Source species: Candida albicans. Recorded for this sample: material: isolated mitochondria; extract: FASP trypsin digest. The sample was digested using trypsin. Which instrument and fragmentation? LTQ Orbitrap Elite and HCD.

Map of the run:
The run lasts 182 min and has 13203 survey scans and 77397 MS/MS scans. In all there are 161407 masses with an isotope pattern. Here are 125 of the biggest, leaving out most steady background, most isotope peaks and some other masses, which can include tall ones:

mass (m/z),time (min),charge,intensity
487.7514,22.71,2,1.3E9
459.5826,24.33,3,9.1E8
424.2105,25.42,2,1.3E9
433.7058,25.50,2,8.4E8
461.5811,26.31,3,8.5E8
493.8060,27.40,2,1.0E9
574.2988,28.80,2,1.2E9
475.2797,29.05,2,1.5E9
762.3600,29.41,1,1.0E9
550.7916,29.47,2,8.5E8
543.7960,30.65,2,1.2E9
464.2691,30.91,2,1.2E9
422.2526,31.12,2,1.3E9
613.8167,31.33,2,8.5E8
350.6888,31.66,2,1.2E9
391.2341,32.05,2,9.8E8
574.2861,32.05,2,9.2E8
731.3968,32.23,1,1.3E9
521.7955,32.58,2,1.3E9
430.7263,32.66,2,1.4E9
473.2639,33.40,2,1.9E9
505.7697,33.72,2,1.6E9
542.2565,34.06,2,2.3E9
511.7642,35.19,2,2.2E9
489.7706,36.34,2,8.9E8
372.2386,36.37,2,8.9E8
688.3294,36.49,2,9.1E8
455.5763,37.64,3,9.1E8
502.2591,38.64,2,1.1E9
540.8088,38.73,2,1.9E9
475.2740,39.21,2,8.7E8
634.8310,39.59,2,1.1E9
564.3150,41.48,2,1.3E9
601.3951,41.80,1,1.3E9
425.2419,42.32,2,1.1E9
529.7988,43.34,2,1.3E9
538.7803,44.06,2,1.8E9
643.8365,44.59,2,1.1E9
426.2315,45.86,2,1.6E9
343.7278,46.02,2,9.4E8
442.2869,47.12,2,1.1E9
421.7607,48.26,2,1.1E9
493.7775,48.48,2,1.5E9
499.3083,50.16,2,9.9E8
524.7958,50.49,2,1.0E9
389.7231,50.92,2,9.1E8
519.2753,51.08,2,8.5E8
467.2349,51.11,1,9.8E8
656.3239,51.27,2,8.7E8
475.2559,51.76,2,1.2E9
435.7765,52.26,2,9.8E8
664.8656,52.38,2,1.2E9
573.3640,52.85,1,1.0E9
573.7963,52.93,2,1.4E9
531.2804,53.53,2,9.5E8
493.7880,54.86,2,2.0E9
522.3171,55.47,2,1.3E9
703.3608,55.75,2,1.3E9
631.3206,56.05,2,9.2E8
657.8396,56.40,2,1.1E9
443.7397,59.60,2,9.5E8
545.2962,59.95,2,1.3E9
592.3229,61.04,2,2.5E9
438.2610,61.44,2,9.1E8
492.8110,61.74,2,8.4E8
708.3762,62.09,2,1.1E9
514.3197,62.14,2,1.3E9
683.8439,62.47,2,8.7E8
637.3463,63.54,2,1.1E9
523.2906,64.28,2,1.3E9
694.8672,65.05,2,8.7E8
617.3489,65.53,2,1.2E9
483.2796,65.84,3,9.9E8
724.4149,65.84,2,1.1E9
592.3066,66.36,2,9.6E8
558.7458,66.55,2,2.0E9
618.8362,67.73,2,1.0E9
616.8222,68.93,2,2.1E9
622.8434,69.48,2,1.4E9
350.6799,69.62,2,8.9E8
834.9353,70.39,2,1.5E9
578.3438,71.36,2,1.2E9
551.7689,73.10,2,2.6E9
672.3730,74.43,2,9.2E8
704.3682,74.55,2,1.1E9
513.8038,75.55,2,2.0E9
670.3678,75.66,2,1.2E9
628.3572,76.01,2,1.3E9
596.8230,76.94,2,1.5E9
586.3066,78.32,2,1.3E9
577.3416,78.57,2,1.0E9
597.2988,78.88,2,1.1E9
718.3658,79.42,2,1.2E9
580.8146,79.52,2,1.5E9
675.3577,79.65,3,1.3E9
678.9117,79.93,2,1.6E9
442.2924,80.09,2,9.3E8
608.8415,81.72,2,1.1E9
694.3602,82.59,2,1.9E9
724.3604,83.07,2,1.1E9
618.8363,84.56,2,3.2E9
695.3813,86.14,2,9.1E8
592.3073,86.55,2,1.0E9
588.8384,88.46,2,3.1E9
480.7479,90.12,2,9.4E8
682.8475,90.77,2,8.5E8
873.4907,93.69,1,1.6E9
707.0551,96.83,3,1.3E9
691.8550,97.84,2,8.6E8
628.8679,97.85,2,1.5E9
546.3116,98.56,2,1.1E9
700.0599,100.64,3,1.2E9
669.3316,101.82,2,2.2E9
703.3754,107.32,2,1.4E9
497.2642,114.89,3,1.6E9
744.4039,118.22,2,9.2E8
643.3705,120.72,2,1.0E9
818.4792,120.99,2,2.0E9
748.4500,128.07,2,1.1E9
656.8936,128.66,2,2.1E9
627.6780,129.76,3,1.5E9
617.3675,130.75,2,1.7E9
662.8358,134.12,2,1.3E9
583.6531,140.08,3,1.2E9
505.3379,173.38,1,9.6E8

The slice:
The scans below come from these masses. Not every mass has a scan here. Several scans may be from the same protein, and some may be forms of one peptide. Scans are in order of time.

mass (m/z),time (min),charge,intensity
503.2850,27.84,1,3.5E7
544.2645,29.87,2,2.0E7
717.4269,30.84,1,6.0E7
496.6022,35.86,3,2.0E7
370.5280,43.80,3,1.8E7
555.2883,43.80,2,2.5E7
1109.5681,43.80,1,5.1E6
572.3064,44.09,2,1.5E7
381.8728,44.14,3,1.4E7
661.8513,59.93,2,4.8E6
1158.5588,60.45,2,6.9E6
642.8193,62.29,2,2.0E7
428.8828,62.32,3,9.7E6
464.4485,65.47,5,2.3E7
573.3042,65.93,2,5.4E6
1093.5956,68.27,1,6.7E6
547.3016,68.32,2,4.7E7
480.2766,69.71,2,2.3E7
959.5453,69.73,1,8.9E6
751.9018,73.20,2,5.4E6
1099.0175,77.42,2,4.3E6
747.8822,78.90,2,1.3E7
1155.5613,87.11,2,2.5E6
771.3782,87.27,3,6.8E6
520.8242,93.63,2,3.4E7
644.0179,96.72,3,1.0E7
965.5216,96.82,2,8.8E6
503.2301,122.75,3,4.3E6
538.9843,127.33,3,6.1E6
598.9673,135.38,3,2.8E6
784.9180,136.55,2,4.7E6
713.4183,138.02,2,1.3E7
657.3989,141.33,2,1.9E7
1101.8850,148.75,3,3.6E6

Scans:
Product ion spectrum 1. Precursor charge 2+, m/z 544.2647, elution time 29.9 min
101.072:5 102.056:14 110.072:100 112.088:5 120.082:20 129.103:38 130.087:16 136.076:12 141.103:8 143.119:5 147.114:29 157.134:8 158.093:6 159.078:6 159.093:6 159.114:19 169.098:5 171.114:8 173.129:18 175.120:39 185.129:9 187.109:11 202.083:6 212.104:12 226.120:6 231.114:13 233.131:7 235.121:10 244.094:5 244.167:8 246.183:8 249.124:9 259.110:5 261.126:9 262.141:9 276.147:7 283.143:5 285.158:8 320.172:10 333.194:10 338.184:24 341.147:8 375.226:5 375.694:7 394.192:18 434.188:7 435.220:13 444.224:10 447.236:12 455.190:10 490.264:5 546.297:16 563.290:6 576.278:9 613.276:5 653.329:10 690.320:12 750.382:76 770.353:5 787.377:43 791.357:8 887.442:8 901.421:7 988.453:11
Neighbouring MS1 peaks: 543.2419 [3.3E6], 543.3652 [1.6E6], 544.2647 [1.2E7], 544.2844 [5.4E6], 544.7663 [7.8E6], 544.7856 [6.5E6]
Peak labels: E immonium (102.056), y1-H2O (129.103), y1-NH3 (130.087), y1 (147.114), W immonium (159.093), a2 (159.114), b2-H2O (169.098), b2 (187.109), b3-H2O (283.143), y2 (333.194), PNE internal (341.147), y6²⁺ (394.192), y3 (447.236), NPNE internal (455.190), y4 (576.278), y5 (690.320), y6-NH3 (770.353), y6 (787.377), y7 (901.421), y8 (988.453)
Peptide call: VSNPNENWK, probability 99%
Likely also present: TVHPYLSDR [z=2] - y1 (175.120), b3 (338.184), y4 (490.264), y5 (653.329), y6 (750.382), y7 (887.442)

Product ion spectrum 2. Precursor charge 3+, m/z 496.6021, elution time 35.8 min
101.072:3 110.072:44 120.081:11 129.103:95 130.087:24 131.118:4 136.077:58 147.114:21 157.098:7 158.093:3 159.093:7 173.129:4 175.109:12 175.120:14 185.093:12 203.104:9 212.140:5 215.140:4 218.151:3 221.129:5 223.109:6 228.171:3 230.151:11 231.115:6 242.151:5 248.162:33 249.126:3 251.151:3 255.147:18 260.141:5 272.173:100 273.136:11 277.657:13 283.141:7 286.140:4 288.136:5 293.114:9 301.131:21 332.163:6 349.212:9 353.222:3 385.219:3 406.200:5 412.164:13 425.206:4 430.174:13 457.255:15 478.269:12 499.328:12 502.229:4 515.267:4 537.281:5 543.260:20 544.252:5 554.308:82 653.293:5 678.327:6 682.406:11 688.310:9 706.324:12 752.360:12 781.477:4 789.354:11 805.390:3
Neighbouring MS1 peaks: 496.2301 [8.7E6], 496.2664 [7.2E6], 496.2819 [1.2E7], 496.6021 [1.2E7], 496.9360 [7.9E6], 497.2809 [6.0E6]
Peak labels: nothing assigned
Peptide call: unknown

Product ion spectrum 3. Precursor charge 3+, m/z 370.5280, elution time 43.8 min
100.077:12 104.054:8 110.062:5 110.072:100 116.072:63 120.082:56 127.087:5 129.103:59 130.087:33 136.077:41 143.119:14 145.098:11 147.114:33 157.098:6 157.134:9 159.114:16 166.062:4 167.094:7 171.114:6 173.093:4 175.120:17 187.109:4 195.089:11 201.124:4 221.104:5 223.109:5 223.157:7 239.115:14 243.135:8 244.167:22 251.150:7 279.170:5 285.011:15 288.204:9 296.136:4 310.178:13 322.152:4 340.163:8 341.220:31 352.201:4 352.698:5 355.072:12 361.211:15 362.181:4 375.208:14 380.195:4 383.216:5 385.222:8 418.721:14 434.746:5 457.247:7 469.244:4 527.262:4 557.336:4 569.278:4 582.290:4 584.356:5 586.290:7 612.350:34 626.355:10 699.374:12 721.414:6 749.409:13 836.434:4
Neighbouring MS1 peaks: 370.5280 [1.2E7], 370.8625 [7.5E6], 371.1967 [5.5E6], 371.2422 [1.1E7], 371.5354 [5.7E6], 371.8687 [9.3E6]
Peak labels: H immonium (110.072), F immonium (120.082), y1-H2O (129.103), y1-NH3 (130.087), Y immonium (136.077), a2 (145.098), y1 (147.114), b2 (173.093), y2 (310.178), TTH-H2O internal (322.152), TTH internal (340.163), THI internal (352.201), HIE internal (380.195), y6²⁺ (418.721), y3 (457.247), y7²⁺ (469.244), HIEF internal (527.262), y4 (586.290), y5 (699.374), y6 (836.434)
Peptide call: ATTHIEFYK, probability 99%

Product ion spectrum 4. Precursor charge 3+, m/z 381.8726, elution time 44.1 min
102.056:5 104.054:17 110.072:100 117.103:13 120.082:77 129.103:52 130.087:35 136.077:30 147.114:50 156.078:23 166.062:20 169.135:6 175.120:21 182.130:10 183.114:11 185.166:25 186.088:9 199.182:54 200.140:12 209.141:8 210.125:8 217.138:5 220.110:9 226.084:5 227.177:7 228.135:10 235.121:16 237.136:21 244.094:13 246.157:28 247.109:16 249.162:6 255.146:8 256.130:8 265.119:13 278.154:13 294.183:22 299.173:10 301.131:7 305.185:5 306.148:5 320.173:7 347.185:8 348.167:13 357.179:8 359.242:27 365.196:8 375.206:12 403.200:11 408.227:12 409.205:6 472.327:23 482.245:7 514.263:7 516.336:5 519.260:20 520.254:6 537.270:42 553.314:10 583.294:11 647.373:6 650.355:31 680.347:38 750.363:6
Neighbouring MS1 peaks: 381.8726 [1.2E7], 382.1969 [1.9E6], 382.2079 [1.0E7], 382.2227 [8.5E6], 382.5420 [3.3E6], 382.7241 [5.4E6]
Peak labels: M immonium (104.054), H immonium (110.072), F immonium (120.082), y1-H2O (129.103), y1-NH3 (130.087), y1 (147.114), a2 (200.140), b2-H2O (210.125), b2 (228.135), PTG internal (256.130), y2 (278.154), TGF internal (306.148), QVH internal (365.196), PTGF internal (403.200), y7²⁺ (409.205), y4 (482.245), y9-NH3²⁺ (514.263), y5 (583.294), y6 (680.347)
Peptide call: VQVHPTGFMK, probability 99%

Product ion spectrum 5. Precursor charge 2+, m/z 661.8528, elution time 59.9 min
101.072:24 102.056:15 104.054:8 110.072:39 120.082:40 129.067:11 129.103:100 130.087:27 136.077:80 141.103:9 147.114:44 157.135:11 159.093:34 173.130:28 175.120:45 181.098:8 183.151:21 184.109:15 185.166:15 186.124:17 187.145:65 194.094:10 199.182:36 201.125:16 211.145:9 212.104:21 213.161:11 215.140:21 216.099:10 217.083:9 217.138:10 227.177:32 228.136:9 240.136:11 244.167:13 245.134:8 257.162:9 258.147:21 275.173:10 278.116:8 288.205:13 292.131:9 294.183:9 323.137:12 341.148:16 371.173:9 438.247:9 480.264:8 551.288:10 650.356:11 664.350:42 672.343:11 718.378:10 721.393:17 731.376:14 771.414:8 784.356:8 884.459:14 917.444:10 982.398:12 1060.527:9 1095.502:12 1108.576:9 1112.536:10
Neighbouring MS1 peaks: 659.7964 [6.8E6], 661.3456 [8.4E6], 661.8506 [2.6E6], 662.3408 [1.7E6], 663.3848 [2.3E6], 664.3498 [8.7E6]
Peak labels: Q immonium (101.072), y1-H2O (129.103), y1-NH3 (130.087), Y immonium (136.077), y1 (147.114), a2 (187.145), b2 (215.140), y6 (718.378), y9 (1108.576)
Peptide call: TIYNLTDQQVK, probability 75%; or TIYNLTDQVQK, probability 10%

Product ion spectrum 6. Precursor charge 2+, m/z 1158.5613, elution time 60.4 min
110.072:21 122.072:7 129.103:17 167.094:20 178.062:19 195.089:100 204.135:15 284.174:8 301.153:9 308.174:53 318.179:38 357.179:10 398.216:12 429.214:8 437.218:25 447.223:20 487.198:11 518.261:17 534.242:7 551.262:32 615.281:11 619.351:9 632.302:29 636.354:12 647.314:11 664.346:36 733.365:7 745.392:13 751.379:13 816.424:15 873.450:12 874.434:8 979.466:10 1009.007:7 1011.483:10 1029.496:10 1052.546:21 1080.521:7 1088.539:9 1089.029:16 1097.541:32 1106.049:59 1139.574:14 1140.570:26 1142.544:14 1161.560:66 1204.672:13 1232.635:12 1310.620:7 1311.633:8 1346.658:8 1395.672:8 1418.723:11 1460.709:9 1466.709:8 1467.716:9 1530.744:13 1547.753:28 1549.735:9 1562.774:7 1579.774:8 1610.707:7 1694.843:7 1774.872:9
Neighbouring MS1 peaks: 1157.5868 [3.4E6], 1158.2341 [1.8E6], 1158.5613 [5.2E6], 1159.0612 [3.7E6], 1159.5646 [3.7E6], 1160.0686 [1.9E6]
Peak labels: nothing assigned
Peptide call: unidentified

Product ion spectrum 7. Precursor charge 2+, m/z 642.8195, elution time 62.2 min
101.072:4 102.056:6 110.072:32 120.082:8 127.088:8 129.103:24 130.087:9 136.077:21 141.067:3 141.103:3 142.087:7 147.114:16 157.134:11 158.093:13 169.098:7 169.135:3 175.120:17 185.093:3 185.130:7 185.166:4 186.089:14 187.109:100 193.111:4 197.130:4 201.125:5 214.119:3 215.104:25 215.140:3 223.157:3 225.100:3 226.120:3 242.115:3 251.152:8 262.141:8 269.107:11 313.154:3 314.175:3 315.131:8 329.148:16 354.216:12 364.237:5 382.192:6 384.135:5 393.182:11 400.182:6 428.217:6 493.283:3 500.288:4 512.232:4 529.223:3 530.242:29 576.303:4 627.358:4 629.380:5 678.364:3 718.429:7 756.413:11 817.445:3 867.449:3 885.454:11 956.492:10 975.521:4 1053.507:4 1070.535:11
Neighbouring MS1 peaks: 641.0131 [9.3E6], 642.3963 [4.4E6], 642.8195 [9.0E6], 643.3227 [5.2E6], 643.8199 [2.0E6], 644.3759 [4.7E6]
Peak labels: E immonium (102.056), H immonium (110.072), y1-H2O (129.103), y1-NH3 (130.087), y1 (147.114), NA-CO internal (158.093), NA internal (186.089), a2 (187.109), VN internal (214.119), b2 (215.104), IH-CO internal (223.157), IH internal (251.152), y2 (262.141), HM internal (269.107), AEL internal (314.175), NAE internal (315.131), b3 (329.148), LIH internal (364.237), IHM internal (382.192), HMD internal (384.135), y3 (393.182), b4 (400.182), NAEL internal (428.217), ELIH internal (493.283), y4-H2O (512.232), b5 (529.223), y4 (530.242), y10-H2O²⁺ (576.303), y6 (756.413), y7-H2O (867.449), y7 (885.454), y8 (956.492), y9-NH3 (1053.507), y9 (1070.535)
Peptide call: DVNAELIHMDK, probability 99%

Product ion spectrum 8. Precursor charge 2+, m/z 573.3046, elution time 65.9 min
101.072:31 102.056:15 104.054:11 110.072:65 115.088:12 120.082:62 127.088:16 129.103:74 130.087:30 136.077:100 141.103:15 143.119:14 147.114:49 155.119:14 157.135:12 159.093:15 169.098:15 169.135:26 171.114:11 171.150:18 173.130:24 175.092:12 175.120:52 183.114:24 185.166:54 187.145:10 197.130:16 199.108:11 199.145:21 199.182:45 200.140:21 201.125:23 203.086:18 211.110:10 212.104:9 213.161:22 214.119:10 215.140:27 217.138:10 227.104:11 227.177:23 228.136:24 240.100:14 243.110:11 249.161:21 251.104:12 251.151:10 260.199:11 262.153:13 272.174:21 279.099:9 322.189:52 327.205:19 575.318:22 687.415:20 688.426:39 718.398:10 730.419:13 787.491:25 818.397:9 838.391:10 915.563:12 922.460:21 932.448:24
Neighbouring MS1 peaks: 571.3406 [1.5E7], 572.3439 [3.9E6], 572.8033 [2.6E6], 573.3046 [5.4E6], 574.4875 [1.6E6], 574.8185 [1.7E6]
Peak labels: nothing assigned
Peptide call: unknown

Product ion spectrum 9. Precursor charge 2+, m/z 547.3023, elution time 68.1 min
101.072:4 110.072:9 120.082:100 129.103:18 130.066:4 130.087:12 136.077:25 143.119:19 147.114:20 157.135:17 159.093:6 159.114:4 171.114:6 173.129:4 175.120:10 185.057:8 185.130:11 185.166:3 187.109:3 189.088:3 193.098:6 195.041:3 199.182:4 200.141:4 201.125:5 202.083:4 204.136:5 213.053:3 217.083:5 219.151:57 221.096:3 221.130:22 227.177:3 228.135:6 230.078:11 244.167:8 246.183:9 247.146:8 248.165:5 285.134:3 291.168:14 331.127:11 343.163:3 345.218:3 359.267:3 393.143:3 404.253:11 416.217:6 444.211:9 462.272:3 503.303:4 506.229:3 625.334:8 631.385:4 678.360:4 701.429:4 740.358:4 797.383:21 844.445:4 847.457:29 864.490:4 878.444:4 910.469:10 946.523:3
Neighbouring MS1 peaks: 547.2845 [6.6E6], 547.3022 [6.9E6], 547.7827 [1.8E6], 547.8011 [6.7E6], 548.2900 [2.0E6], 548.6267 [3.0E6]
Peak labels: F immonium (120.082), y1-H2O (129.103), y1-NH3 (130.087), y1 (147.114), LS-CO internal (173.129), y2-NH3 (187.109), SE-CO internal (189.088), IL-CO internal (199.182), NI-CO internal (200.141), LS internal (201.125), y2 (204.136), SE internal (217.083), a2 (219.151), IL internal (227.177), NI internal (228.135), b2 (247.146), y3 (291.168), SEN internal (331.127), y4 (404.253), SENI internal (444.211), y6 (631.385), y8 (847.457), y9 (946.523)
Peptide call: FVSENILSGK, probability 99%
Likely also present: DNYDNLIVK [z=2] - b2 (230.078), y2 (246.183), y3 (359.267), b3 (393.143), y6 (701.429), y7 (864.490)

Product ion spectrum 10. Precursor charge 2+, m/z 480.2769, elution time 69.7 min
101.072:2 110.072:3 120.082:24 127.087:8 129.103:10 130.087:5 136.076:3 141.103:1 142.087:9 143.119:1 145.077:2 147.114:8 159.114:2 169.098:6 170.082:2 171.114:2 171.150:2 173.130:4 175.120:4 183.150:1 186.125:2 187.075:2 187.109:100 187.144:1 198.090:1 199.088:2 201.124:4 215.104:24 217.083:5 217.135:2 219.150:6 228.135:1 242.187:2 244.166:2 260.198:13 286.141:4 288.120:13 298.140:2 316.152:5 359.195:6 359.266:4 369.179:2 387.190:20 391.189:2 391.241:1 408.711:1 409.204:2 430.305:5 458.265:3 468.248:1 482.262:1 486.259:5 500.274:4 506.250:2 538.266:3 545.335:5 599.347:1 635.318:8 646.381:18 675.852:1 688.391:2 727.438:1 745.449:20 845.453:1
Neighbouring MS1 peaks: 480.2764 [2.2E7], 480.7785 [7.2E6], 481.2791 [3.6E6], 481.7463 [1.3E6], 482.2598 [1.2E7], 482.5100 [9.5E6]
Peak labels: y1-H2O (129.103), y1-NH3 (130.087), AV-CO internal (143.119), y1 (147.114), AV internal (171.114), VT-CO internal (173.130), a2 (187.109), VT internal (201.124), b2 (215.104), TD internal (217.083), y2-H2O (242.187), y2 (260.198), DAV internal (286.141), TDA internal (288.120), VTD-H2O internal (298.140), VTD internal (316.152), y3 (359.266), VTDA internal (387.190), y4 (430.305), y5 (545.335), y6 (646.381), y7-H2O (727.438), y7 (745.449)
Peptide call: DVVTDAVLK, probability 99%

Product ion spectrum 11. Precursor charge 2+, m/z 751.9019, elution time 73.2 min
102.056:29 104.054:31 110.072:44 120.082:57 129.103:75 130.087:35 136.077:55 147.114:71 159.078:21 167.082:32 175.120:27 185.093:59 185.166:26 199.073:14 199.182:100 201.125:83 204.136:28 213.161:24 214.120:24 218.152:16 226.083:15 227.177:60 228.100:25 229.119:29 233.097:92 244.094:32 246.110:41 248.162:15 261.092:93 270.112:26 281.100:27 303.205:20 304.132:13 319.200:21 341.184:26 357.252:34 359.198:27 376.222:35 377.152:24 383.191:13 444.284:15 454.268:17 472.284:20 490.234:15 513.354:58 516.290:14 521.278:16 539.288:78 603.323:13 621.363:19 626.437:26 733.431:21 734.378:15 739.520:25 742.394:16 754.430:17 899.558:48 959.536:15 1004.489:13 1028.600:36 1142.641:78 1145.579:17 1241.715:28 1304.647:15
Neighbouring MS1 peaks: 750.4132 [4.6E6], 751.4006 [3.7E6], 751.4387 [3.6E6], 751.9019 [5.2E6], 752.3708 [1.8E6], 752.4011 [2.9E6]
Peak labels: a1 (102.056), M immonium (104.054), y1-H2O (129.103), y1-NH3 (130.087), y1 (147.114), a2 (233.097), b2 (261.092), y3 (357.252), y4 (513.354), y10²⁺ (621.363), y5 (626.437), y6 (739.520), p-H2O²⁺ (742.394), y7 (899.558), y8 (1028.600), y9 (1142.641), y10 (1241.715)
Peptide call: EMVNEC[Carbamidomethyl]LIRPLK via the M+1 peak, probability 99%

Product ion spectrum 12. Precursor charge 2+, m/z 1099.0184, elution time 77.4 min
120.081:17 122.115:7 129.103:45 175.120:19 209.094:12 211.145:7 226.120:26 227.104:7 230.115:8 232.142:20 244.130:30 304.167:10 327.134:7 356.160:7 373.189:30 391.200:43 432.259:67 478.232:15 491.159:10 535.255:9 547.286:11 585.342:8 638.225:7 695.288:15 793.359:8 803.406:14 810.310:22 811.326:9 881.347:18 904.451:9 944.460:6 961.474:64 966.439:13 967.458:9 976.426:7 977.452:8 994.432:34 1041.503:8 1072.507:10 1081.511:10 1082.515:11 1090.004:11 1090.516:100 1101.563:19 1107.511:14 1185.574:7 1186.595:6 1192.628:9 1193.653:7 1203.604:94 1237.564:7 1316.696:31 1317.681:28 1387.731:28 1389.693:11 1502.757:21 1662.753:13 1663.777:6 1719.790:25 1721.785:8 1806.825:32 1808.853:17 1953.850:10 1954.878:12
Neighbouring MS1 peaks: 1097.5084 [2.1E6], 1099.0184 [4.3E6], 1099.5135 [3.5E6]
Peak labels: F immonium (120.081), y1 (175.120), b2-H2O (226.120), b2-NH3 (227.104), TQ internal (230.115), y2 (232.142), b2 (244.130), b3-H2O (373.189), b3 (391.200), y4 (432.259), b4 (478.232), b5 (535.255), y5 (547.286), b6 (695.288), y7 (803.406), b7 (810.310), b8 (881.347), y8 (904.451), y9-NH3 (944.460), y9 (961.474), a9 (966.439), b9-H2O (976.426), y18²⁺ (977.452), b9 (994.432), y19²⁺ (1041.503), y10-H2O (1072.507), p-H2O²⁺ (1090.004), y10 (1090.516), b10 (1107.511), y11-H2O (1185.574), y11 (1203.604), y12 (1316.696), y13 (1387.731), y14 (1502.757), y16 (1719.790), y17 (1806.825)
Peptide call: DKFSGC[Carbamidomethyl]DAIIEGTQQDSLGR, probability 99%

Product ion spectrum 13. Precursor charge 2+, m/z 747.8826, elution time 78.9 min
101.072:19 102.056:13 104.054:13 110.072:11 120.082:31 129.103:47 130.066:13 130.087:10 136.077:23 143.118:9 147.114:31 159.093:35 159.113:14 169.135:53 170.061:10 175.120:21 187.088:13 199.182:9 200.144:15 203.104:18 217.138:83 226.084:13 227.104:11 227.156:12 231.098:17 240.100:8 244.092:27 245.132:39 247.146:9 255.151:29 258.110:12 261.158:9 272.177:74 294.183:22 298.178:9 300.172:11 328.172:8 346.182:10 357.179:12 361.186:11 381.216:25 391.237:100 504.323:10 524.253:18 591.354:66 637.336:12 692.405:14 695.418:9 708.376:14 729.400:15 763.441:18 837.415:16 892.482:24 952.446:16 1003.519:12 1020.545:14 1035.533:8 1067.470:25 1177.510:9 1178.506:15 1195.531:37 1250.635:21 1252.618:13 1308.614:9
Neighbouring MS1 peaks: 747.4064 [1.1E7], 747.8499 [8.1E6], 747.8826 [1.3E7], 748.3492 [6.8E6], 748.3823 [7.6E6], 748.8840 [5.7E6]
Peak labels: Q immonium (101.072), E immonium (102.056), M immonium (104.054), F immonium (120.082), y1-H2O (129.103), y1-NH3 (130.087), y1 (147.114), a2 (217.138), b2 (245.132), y2 (294.183), PLS internal (298.178), b3-H2O (328.172), b3 (346.182), y3 (381.216), y5 (591.354), y6 (692.405), y7 (763.441), y8 (892.482), y9-NH3 (1003.519), y9 (1020.545), y11 (1250.635)
Peptide call: IMTEQEATPLSFK, probability 99%
Likely also present: WIQDDEALYGER [z=2] - y1 (175.120), b2 (300.172), y3 (361.186), y4 (524.253), y5 (637.336), y6 (708.376), y7 (837.415), y8 (952.446), y9 (1067.470), y10 (1195.531), y11 (1308.614)

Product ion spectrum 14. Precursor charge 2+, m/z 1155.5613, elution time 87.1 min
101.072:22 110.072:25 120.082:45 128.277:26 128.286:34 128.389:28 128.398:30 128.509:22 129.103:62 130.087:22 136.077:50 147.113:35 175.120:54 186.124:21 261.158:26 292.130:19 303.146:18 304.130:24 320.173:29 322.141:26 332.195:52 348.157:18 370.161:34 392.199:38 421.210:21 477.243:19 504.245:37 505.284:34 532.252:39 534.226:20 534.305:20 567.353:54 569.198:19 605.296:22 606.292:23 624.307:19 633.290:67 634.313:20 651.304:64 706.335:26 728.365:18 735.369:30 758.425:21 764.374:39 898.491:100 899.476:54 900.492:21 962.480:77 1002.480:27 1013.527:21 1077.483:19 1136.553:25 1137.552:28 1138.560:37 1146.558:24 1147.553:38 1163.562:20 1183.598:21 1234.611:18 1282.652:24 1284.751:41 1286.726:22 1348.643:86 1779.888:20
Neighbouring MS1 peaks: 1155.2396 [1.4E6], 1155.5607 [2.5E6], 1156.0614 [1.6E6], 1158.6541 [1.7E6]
Peak labels: Q immonium (101.072), F immonium (120.082), y1-H2O (129.103), y1-NH3 (130.087), Y immonium (136.077), y1 (147.113), b2-NH3 (303.146), b2 (320.173), y3 (332.195), y5 (504.245), b4 (532.252), y6 (605.296), y7 (706.335), b6 (758.425), y11 (1077.483), p-H2O²⁺ (1146.558), b12 (1348.643)
Peptide call: YRPDLLGFPSSN[Deamidated]GAQTTGDGQK, probability 90%

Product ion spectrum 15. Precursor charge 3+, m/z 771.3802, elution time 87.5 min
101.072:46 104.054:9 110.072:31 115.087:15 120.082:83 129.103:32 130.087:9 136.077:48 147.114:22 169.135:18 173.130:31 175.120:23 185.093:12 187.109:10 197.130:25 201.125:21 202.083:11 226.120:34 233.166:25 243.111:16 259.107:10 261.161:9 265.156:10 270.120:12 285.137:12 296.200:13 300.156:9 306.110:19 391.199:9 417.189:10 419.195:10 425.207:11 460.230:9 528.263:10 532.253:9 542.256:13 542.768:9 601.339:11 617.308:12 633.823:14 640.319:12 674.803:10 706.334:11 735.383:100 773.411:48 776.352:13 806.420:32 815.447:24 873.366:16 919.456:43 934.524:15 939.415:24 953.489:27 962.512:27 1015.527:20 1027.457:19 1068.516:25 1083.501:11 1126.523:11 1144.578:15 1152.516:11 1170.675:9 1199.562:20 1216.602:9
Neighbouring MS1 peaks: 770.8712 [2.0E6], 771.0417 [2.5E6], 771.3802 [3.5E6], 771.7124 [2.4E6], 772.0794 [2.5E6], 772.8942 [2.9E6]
Peak labels: Q immonium (101.072), F immonium (120.082), y1-H2O (129.103), y1-NH3 (130.087), Y immonium (136.077), y1 (147.114), FPSS internal (419.195), b4 (532.253), b11²⁺ (617.308), y14²⁺ (674.803), y7 (706.334), b7 (815.447), b8 (962.512), b11-NH3 (1216.602)
Peptide call: YRPDLLGFPSSN[Deamidated]GAQTTGDGQK via the M+2 peak, probability 65%; or anything else, probability 35%

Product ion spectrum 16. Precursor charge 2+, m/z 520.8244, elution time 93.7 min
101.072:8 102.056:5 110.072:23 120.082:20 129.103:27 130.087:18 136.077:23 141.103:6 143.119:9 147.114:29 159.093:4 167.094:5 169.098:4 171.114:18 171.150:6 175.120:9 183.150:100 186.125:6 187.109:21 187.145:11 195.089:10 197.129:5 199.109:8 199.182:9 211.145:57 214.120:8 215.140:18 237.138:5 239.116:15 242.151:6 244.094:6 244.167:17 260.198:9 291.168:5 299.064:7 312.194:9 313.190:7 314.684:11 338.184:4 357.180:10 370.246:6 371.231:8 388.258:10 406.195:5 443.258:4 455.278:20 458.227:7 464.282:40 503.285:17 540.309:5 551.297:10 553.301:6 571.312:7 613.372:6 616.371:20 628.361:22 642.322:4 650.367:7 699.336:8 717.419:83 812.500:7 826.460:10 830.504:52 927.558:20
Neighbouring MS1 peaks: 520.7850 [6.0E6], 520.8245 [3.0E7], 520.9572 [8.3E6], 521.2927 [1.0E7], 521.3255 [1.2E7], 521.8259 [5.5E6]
Peak labels: Q immonium (101.072), y1-H2O (129.103), y1-NH3 (130.087), y1 (147.114), a2 (183.150), LT-CO internal (187.145), LT-H2O internal (197.129), b2 (211.145), LT internal (215.140), QL internal (242.151), DQ internal (244.094), y2 (260.198), PLT internal (312.194), LDQ internal (357.180), y3-H2O (370.246), y3-NH3 (371.231), y3 (388.258), y8-H2O²⁺ (455.278), TLDQ internal (458.227), y8²⁺ (464.282), y4 (503.285), PLTLD internal (540.309), y5 (616.371), y6 (717.419), y7-H2O (812.500), y7 (830.504), y8 (927.558)
Peptide call: LPLTLDQLK, probability 99%

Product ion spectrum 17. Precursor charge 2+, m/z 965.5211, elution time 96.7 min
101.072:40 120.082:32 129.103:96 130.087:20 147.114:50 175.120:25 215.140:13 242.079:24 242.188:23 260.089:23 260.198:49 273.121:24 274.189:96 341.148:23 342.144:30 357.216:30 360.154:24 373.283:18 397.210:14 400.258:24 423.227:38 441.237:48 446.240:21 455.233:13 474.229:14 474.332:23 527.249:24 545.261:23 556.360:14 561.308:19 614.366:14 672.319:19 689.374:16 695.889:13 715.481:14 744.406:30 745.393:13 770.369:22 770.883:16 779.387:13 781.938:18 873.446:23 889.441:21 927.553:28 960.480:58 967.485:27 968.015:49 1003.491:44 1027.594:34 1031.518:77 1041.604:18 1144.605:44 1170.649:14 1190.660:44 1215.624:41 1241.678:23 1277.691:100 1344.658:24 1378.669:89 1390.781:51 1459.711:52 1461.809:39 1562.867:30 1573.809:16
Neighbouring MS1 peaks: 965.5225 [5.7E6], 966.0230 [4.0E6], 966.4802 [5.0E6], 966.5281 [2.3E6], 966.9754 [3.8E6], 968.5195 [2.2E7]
Peak labels: Q immonium (101.072), F immonium (120.082), y1-H2O (129.103), y1-NH3 (130.087), y1 (147.114), b2 (242.188), y2 (260.198), ENP internal (341.148), b3 (357.216), y3 (373.283), b4-NH3 (397.210), y4 (474.332), b5 (561.308), b12²⁺ (672.319), b6 (689.374), y6 (715.481), b14-H2O²⁺ (770.369), b14-NH3²⁺ (770.883), b14²⁺ (779.387), b8 (889.441), y8 (927.553), b9 (1003.491), y9 (1041.604), y10 (1170.649), y11 (1241.678)
Peptide call: KLDGFQAENPDQLTILK, probability 99%
Likely also present: SGQSIDEALASEGGAIGDVR [z=2] - y1 (175.120), b3 (273.121), y2 (274.189), b4 (360.154), y4 (446.240), y8 (744.406), y9 (873.446), y10 (960.480), y11 (1031.518), y12 (1144.605), y15 (1459.711)

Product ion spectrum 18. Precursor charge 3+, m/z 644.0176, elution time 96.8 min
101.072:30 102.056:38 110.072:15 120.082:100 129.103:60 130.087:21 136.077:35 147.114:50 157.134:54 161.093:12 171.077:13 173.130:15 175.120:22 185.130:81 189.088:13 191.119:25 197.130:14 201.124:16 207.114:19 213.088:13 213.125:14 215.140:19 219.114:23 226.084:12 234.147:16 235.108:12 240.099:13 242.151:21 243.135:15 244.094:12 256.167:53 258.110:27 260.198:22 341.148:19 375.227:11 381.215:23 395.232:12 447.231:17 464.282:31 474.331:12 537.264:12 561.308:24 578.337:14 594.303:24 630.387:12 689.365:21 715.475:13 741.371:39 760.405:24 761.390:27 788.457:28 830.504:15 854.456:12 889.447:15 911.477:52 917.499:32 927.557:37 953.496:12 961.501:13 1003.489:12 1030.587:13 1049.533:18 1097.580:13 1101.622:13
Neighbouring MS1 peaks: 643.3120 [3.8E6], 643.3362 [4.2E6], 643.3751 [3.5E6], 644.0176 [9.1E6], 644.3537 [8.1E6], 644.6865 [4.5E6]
The same neutral mass as scan 17, in a different charge state and at about the same time. The peaks in common include that scan's b6, b8, b9, y1, y2, y4, y6 and y8.
Peak labels: Q immonium (101.072), E immonium (102.056), F immonium (120.082), y1-H2O (129.103), y1-NH3 (130.087), y1 (147.114), y2 (260.198), ENP internal (341.148), y8²⁺ (464.282), y4 (474.331), b5 (561.308), b6 (689.365), y6 (715.475), b7 (760.405), y7 (830.504), b8 (889.447), y8 (927.557), b9 (1003.489)
Peptide call: KLDGFQAENPDQLTILK, probability 99%
Likely also present: TSSVGLFFGAGSR [z=2] - y1 (175.120), b2 (189.088), y5 (447.231), y6 (594.303), y7 (741.371), y8 (854.456), y9 (911.477), y11 (1097.580)

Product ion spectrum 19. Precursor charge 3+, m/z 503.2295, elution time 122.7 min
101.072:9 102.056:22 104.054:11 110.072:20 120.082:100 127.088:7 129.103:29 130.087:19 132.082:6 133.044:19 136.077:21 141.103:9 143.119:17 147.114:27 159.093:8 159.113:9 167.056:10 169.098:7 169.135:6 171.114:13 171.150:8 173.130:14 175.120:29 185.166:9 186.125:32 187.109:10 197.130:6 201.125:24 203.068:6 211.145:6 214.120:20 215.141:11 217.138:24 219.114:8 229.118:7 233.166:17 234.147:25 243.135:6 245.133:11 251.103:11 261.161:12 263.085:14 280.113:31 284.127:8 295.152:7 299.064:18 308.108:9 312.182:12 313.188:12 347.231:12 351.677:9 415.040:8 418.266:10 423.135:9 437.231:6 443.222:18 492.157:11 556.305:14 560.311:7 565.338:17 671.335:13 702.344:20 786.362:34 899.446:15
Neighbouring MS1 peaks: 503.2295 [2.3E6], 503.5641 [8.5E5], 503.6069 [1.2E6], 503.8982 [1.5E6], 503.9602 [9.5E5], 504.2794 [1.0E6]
Peak labels: M immonium (104.054), H immonium (110.072), F immonium (120.082), a1 (133.044), y1 (175.120), a2 (280.113), y2-NH3 (295.152), b2 (308.108), y2 (312.182), b3 (423.135), y3 (443.222), b4-H2O (492.157), y4 (556.305), y5 (671.335), y6 (786.362), y7 (899.446)
Peptide call: C[Carbamidomethyl]FDSVIDDLMHR, probability 99%
Likely also present: NVVATTEDLFALSK [z=3] - y1 (147.114), b2 (214.120), y2 (234.147), b3 (313.188), y3 (347.231), y4 (418.266), y5 (565.338)

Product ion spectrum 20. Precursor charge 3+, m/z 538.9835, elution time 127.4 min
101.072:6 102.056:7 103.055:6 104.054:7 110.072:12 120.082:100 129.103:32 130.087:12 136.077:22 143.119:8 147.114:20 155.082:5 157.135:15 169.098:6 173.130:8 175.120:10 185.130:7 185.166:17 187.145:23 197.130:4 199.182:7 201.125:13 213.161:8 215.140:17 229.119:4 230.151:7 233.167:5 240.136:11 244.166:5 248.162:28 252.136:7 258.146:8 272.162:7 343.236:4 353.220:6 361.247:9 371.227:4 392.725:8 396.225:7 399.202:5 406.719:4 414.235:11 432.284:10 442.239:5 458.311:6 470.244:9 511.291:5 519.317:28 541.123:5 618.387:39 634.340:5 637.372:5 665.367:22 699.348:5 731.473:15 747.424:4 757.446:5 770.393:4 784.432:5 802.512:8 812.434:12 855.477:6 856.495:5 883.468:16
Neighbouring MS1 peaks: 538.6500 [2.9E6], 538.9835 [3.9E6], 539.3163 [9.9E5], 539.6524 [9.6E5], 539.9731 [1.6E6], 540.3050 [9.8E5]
Peak labels: F immonium (120.082), y1-H2O (129.103), y1-NH3 (130.087), y1 (147.114), PG internal (155.082), AI-CO internal (157.135), AI internal (185.130), IV-CO internal (185.166), LT-CO internal (187.145), LT-H2O internal (197.130), IV internal (213.161), LT internal (215.140), y2-H2O (230.151), VSA-H2O internal (240.136), y2 (248.162), PPG internal (252.136), VSA internal (258.146), SAL internal (272.162), y3-H2O (343.236), y3 (361.247), b4-H2O (396.225), PPGF internal (399.202), b8²⁺ (406.719), b4 (414.235), y4 (432.284), b9²⁺ (442.239), PPGFA internal (470.244), b5 (511.291), y5 (519.317), y6 (618.387), a7 (637.372), b7 (665.367), y7 (731.473), y8 (802.512), b8 (812.434), a9 (855.477), b9 (883.468)
Peptide call: GDKLPPGFAIVSALTK via the M+1 peak, probability 99%

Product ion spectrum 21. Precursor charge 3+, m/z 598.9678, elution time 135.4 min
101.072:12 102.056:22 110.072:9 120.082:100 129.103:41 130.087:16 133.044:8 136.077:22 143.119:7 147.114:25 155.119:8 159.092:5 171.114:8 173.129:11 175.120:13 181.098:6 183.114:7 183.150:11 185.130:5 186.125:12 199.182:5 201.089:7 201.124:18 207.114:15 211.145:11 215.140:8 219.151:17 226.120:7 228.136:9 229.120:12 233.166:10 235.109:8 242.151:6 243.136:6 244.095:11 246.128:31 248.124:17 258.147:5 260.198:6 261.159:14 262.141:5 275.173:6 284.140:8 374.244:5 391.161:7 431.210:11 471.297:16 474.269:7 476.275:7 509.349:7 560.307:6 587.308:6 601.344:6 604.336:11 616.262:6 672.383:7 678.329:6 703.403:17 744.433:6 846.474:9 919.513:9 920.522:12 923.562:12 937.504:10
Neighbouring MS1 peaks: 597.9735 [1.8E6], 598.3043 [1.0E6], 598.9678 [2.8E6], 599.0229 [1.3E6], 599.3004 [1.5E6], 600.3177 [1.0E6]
Peak labels: a1 (101.072), E immonium (102.056), F immonium (120.082), y1-H2O (129.103), y1-NH3 (130.087), y1 (147.114), b2 (226.120), y2 (260.198), y4 (476.275), y5-NH3 (587.308), y5 (604.336), b6 (616.262), y6 (703.403), y8 (937.504)
Peptide call: QPSTDSIESFVQDTLK, probability 99%

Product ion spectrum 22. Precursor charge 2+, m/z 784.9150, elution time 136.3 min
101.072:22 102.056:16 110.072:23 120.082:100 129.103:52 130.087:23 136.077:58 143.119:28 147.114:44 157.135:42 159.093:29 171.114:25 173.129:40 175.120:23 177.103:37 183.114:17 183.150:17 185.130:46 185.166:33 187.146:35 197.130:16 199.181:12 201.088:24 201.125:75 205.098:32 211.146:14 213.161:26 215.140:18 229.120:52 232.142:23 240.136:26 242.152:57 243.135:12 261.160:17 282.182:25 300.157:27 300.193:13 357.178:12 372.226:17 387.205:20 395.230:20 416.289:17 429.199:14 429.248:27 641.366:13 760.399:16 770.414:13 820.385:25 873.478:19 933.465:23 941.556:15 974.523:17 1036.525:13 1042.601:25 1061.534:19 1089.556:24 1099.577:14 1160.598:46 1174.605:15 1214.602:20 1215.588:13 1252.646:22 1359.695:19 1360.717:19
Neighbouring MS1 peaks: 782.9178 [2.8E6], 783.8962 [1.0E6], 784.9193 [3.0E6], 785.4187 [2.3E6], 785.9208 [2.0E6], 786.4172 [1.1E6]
Peak labels: E immonium (102.056), F immonium (120.082), y1-H2O (129.103), y1-NH3 (130.087), y1 (147.114), a2 (157.135), b2 (185.130), b3 (242.152), AGLD internal (357.178), y3 (395.230), y5 (641.366), y6 (770.414), y9 (1099.577), b11 (1174.605), y10 (1214.602)
Peptide call: LAGLDSEIEFVTFK, probability 99%

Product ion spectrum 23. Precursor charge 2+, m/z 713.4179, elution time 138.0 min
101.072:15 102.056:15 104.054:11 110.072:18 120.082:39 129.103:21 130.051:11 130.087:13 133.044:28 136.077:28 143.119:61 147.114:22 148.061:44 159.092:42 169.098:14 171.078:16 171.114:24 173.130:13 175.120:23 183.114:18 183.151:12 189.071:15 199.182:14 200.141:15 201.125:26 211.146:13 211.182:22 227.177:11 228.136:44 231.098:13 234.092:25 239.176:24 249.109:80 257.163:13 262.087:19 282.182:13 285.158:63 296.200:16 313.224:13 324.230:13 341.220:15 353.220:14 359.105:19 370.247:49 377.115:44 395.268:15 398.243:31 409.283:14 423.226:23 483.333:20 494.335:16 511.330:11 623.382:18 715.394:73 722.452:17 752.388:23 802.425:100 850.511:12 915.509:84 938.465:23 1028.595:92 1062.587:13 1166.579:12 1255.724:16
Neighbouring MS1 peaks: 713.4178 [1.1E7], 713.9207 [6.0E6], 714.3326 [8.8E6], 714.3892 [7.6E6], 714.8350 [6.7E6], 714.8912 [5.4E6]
Peak labels: a2 (143.119), W immonium (159.092), b2 (171.114), LS-CO internal (173.130), y1 (175.120), LS-H2O internal (183.114), IL-CO internal (199.182), a3 (200.141), LS internal (201.125), IL internal (227.177), b3 (228.136), a4 (257.163), b4 (285.158), IGGI internal (341.220), a5 (370.247), b5 (398.243), a6 (483.333), b6 (511.330), y6 (715.394), y7 (802.425), y8 (915.509), y9 (1028.595), y12 (1255.724)
Peptide call: GIGGILLSPVTGWR, probability 99%
Likely also present: APLLVEVQETVTE [z=2] - y1 (148.061), b2 (169.098), y2 (249.109), b3 (282.182), b4 (395.268), b5 (494.335), b6 (623.382), b7 (722.452), b8 (850.511)

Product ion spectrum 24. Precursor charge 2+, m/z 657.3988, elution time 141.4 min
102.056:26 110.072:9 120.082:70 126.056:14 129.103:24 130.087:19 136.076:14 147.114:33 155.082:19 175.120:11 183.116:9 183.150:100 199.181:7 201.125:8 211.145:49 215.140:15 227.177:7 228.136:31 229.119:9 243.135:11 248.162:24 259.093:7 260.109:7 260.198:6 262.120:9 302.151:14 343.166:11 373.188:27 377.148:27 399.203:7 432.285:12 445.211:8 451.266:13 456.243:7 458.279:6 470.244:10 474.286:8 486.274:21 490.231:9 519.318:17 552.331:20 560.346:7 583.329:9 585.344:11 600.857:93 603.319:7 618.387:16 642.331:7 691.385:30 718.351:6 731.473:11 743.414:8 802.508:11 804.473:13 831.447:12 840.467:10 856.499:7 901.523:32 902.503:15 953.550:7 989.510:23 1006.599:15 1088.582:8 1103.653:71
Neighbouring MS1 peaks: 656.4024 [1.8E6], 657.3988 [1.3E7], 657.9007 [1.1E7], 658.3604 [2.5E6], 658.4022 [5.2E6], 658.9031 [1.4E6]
Peak labels: F immonium (120.082), y1-H2O (129.103), y1-NH3 (130.087), y1 (147.114), PG internal (155.082), a2 (183.150), b2 (211.145), LT internal (215.140), y2 (248.162), PGF internal (302.151), PGFA internal (373.188), PPGF internal (399.203), y4 (432.285), PPGFA internal (470.244), PGFAI internal (486.274), y5 (519.318), y11²⁺ (552.331), b6 (583.329), PGFAIV internal (585.344), y12²⁺ (600.857), y6 (618.387), y7 (731.473), y8 (802.508), b10 (953.550), y10 (1006.599), y11 (1103.653)
Peptide call: LPPGFAIVSALTK, probability 99%

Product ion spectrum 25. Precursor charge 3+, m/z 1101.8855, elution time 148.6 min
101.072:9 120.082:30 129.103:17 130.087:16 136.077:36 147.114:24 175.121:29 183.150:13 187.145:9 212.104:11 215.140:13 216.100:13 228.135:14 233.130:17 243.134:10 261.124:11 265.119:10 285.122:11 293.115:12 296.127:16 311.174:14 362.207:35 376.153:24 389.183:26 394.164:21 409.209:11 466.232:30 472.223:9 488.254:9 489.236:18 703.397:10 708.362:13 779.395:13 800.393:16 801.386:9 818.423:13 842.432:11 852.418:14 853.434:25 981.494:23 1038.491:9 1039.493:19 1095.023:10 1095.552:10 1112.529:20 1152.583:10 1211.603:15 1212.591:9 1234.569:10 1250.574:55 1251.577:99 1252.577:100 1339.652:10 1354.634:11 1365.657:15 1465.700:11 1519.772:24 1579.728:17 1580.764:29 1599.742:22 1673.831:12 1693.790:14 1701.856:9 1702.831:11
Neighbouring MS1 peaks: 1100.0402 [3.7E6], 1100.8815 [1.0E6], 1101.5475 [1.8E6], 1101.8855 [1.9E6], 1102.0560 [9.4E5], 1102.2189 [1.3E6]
Peak labels: Q immonium (101.072), F immonium (120.082), y1-H2O (129.103), y1-NH3 (130.087), Y immonium (136.077), y1 (147.114), a2 (183.150), PNV internal (311.174), y3 (362.207), PYQ internal (389.183), PYQV internal (488.254), y6 (703.397), y13²⁺ (800.393), y7-NH3 (801.386), y7 (818.423), b16-H2O²⁺ (842.432), y8 (981.494), y9 (1112.529), y10 (1211.603), y11 (1339.652), y13 (1599.742), b16 (1701.856)
Peptide call: LPGPSVDKPNVYEFGTPYQVMYDDLISQK via the M+3 peak, probability 75%; or LPGPSVDKPN[Deamidated]VYEFGTPYQVMYDDLISQK via the M+2 peak, probability 10%

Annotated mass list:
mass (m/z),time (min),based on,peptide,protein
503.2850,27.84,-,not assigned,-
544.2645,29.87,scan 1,VSNPNENWK,OSM1
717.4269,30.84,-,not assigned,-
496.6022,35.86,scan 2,not assigned,-
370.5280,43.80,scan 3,ATTHIEFYK,OSM1
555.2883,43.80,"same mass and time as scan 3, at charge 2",ATTHIEFYK,OSM1
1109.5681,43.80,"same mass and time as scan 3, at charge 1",ATTHIEFYK,OSM1
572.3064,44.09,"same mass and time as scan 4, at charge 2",VQVHPTGFMK,OSM1
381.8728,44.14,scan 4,VQVHPTGFMK,OSM1
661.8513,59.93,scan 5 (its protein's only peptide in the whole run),TIYNLTDQQVK (uncertain),"Uncharacterized protein (A0A1D8PQD3), if the peptide is right (rests on one peptide)"
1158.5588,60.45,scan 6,not assigned,-
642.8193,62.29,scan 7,DVNAELIHMDK,OSM1
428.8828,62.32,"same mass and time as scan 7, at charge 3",DVNAELIHMDK,OSM1
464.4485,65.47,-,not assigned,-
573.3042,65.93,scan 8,not assigned,-
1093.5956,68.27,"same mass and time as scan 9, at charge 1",FVSENILSGK,OSM1
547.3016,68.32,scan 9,FVSENILSGK,OSM1
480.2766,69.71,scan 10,DVVTDAVLK,OSM1
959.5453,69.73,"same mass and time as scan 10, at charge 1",DVVTDAVLK,OSM1
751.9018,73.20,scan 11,EMVNEC[Carbamidomethyl]LIRPLK via the M+1 peak,TPO3
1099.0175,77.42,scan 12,DKFSGC[Carbamidomethyl]DAIIEGTQQDSLGR,OSM1
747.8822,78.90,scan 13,IMTEQEATPLSFK,TPO3
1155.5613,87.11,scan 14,YRPDLLGFPSSN[Deamidated]GAQTTGDGQK,OSM1
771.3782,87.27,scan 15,YRPDLLGFPSSN[Deamidated]GAQTTGDGQK via the M+2 peak (uncertain),"OSM1, if the peptide is right"
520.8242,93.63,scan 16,LPLTLDQLK,OSM1
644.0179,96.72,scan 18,KLDGFQAENPDQLTILK,OSM1
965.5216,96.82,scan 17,KLDGFQAENPDQLTILK,OSM1
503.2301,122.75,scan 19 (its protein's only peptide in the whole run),C[Carbamidomethyl]FDSVIDDLMHR,SSU72 (rests on one peptide)
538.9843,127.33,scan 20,GDKLPPGFAIVSALTK via the M+1 peak,OSM1
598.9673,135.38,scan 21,QPSTDSIESFVQDTLK,OSM1
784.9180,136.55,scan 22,LAGLDSEIEFVTFK,TPO3
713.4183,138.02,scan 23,GIGGILLSPVTGWR,OSM1
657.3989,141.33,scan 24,LPPGFAIVSALTK,OSM1
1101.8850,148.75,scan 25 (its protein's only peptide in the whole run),LPGPSVDKPNVYEFGTPYQVMYDDLISQK via the M+3 peak (uncertain),SSU72 (rests on one peptide)

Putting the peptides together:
- Scans 1, 3, 4, 7, 9, 10, 12, 14, 16, 17, 18, 20, 21, 23 and 24: 14 peptides of Fumarate reductase (OSM1, Q59T35). These scans cover residues 74-89, 139-171, 226-247, 252-281, 290-303, 312-320, 354-362, 386-414 and 493-502 of its 503 residues. Scan 15 may belong here too.
- Scans 11, 13 and 22: 3 peptides of Spermine transporter (TPO3, A0A1D8PEG8). These scans cover residues 115-128 and 344-368 of its 585 residues.
- Scans 19 and 25: 2 peptides of RNA polymerase II subunit A C-terminal domain phosphatase SSU72 (SSU72, Q59UG2). These scans cover residues 47-75 and 121-132 of its 226 residues.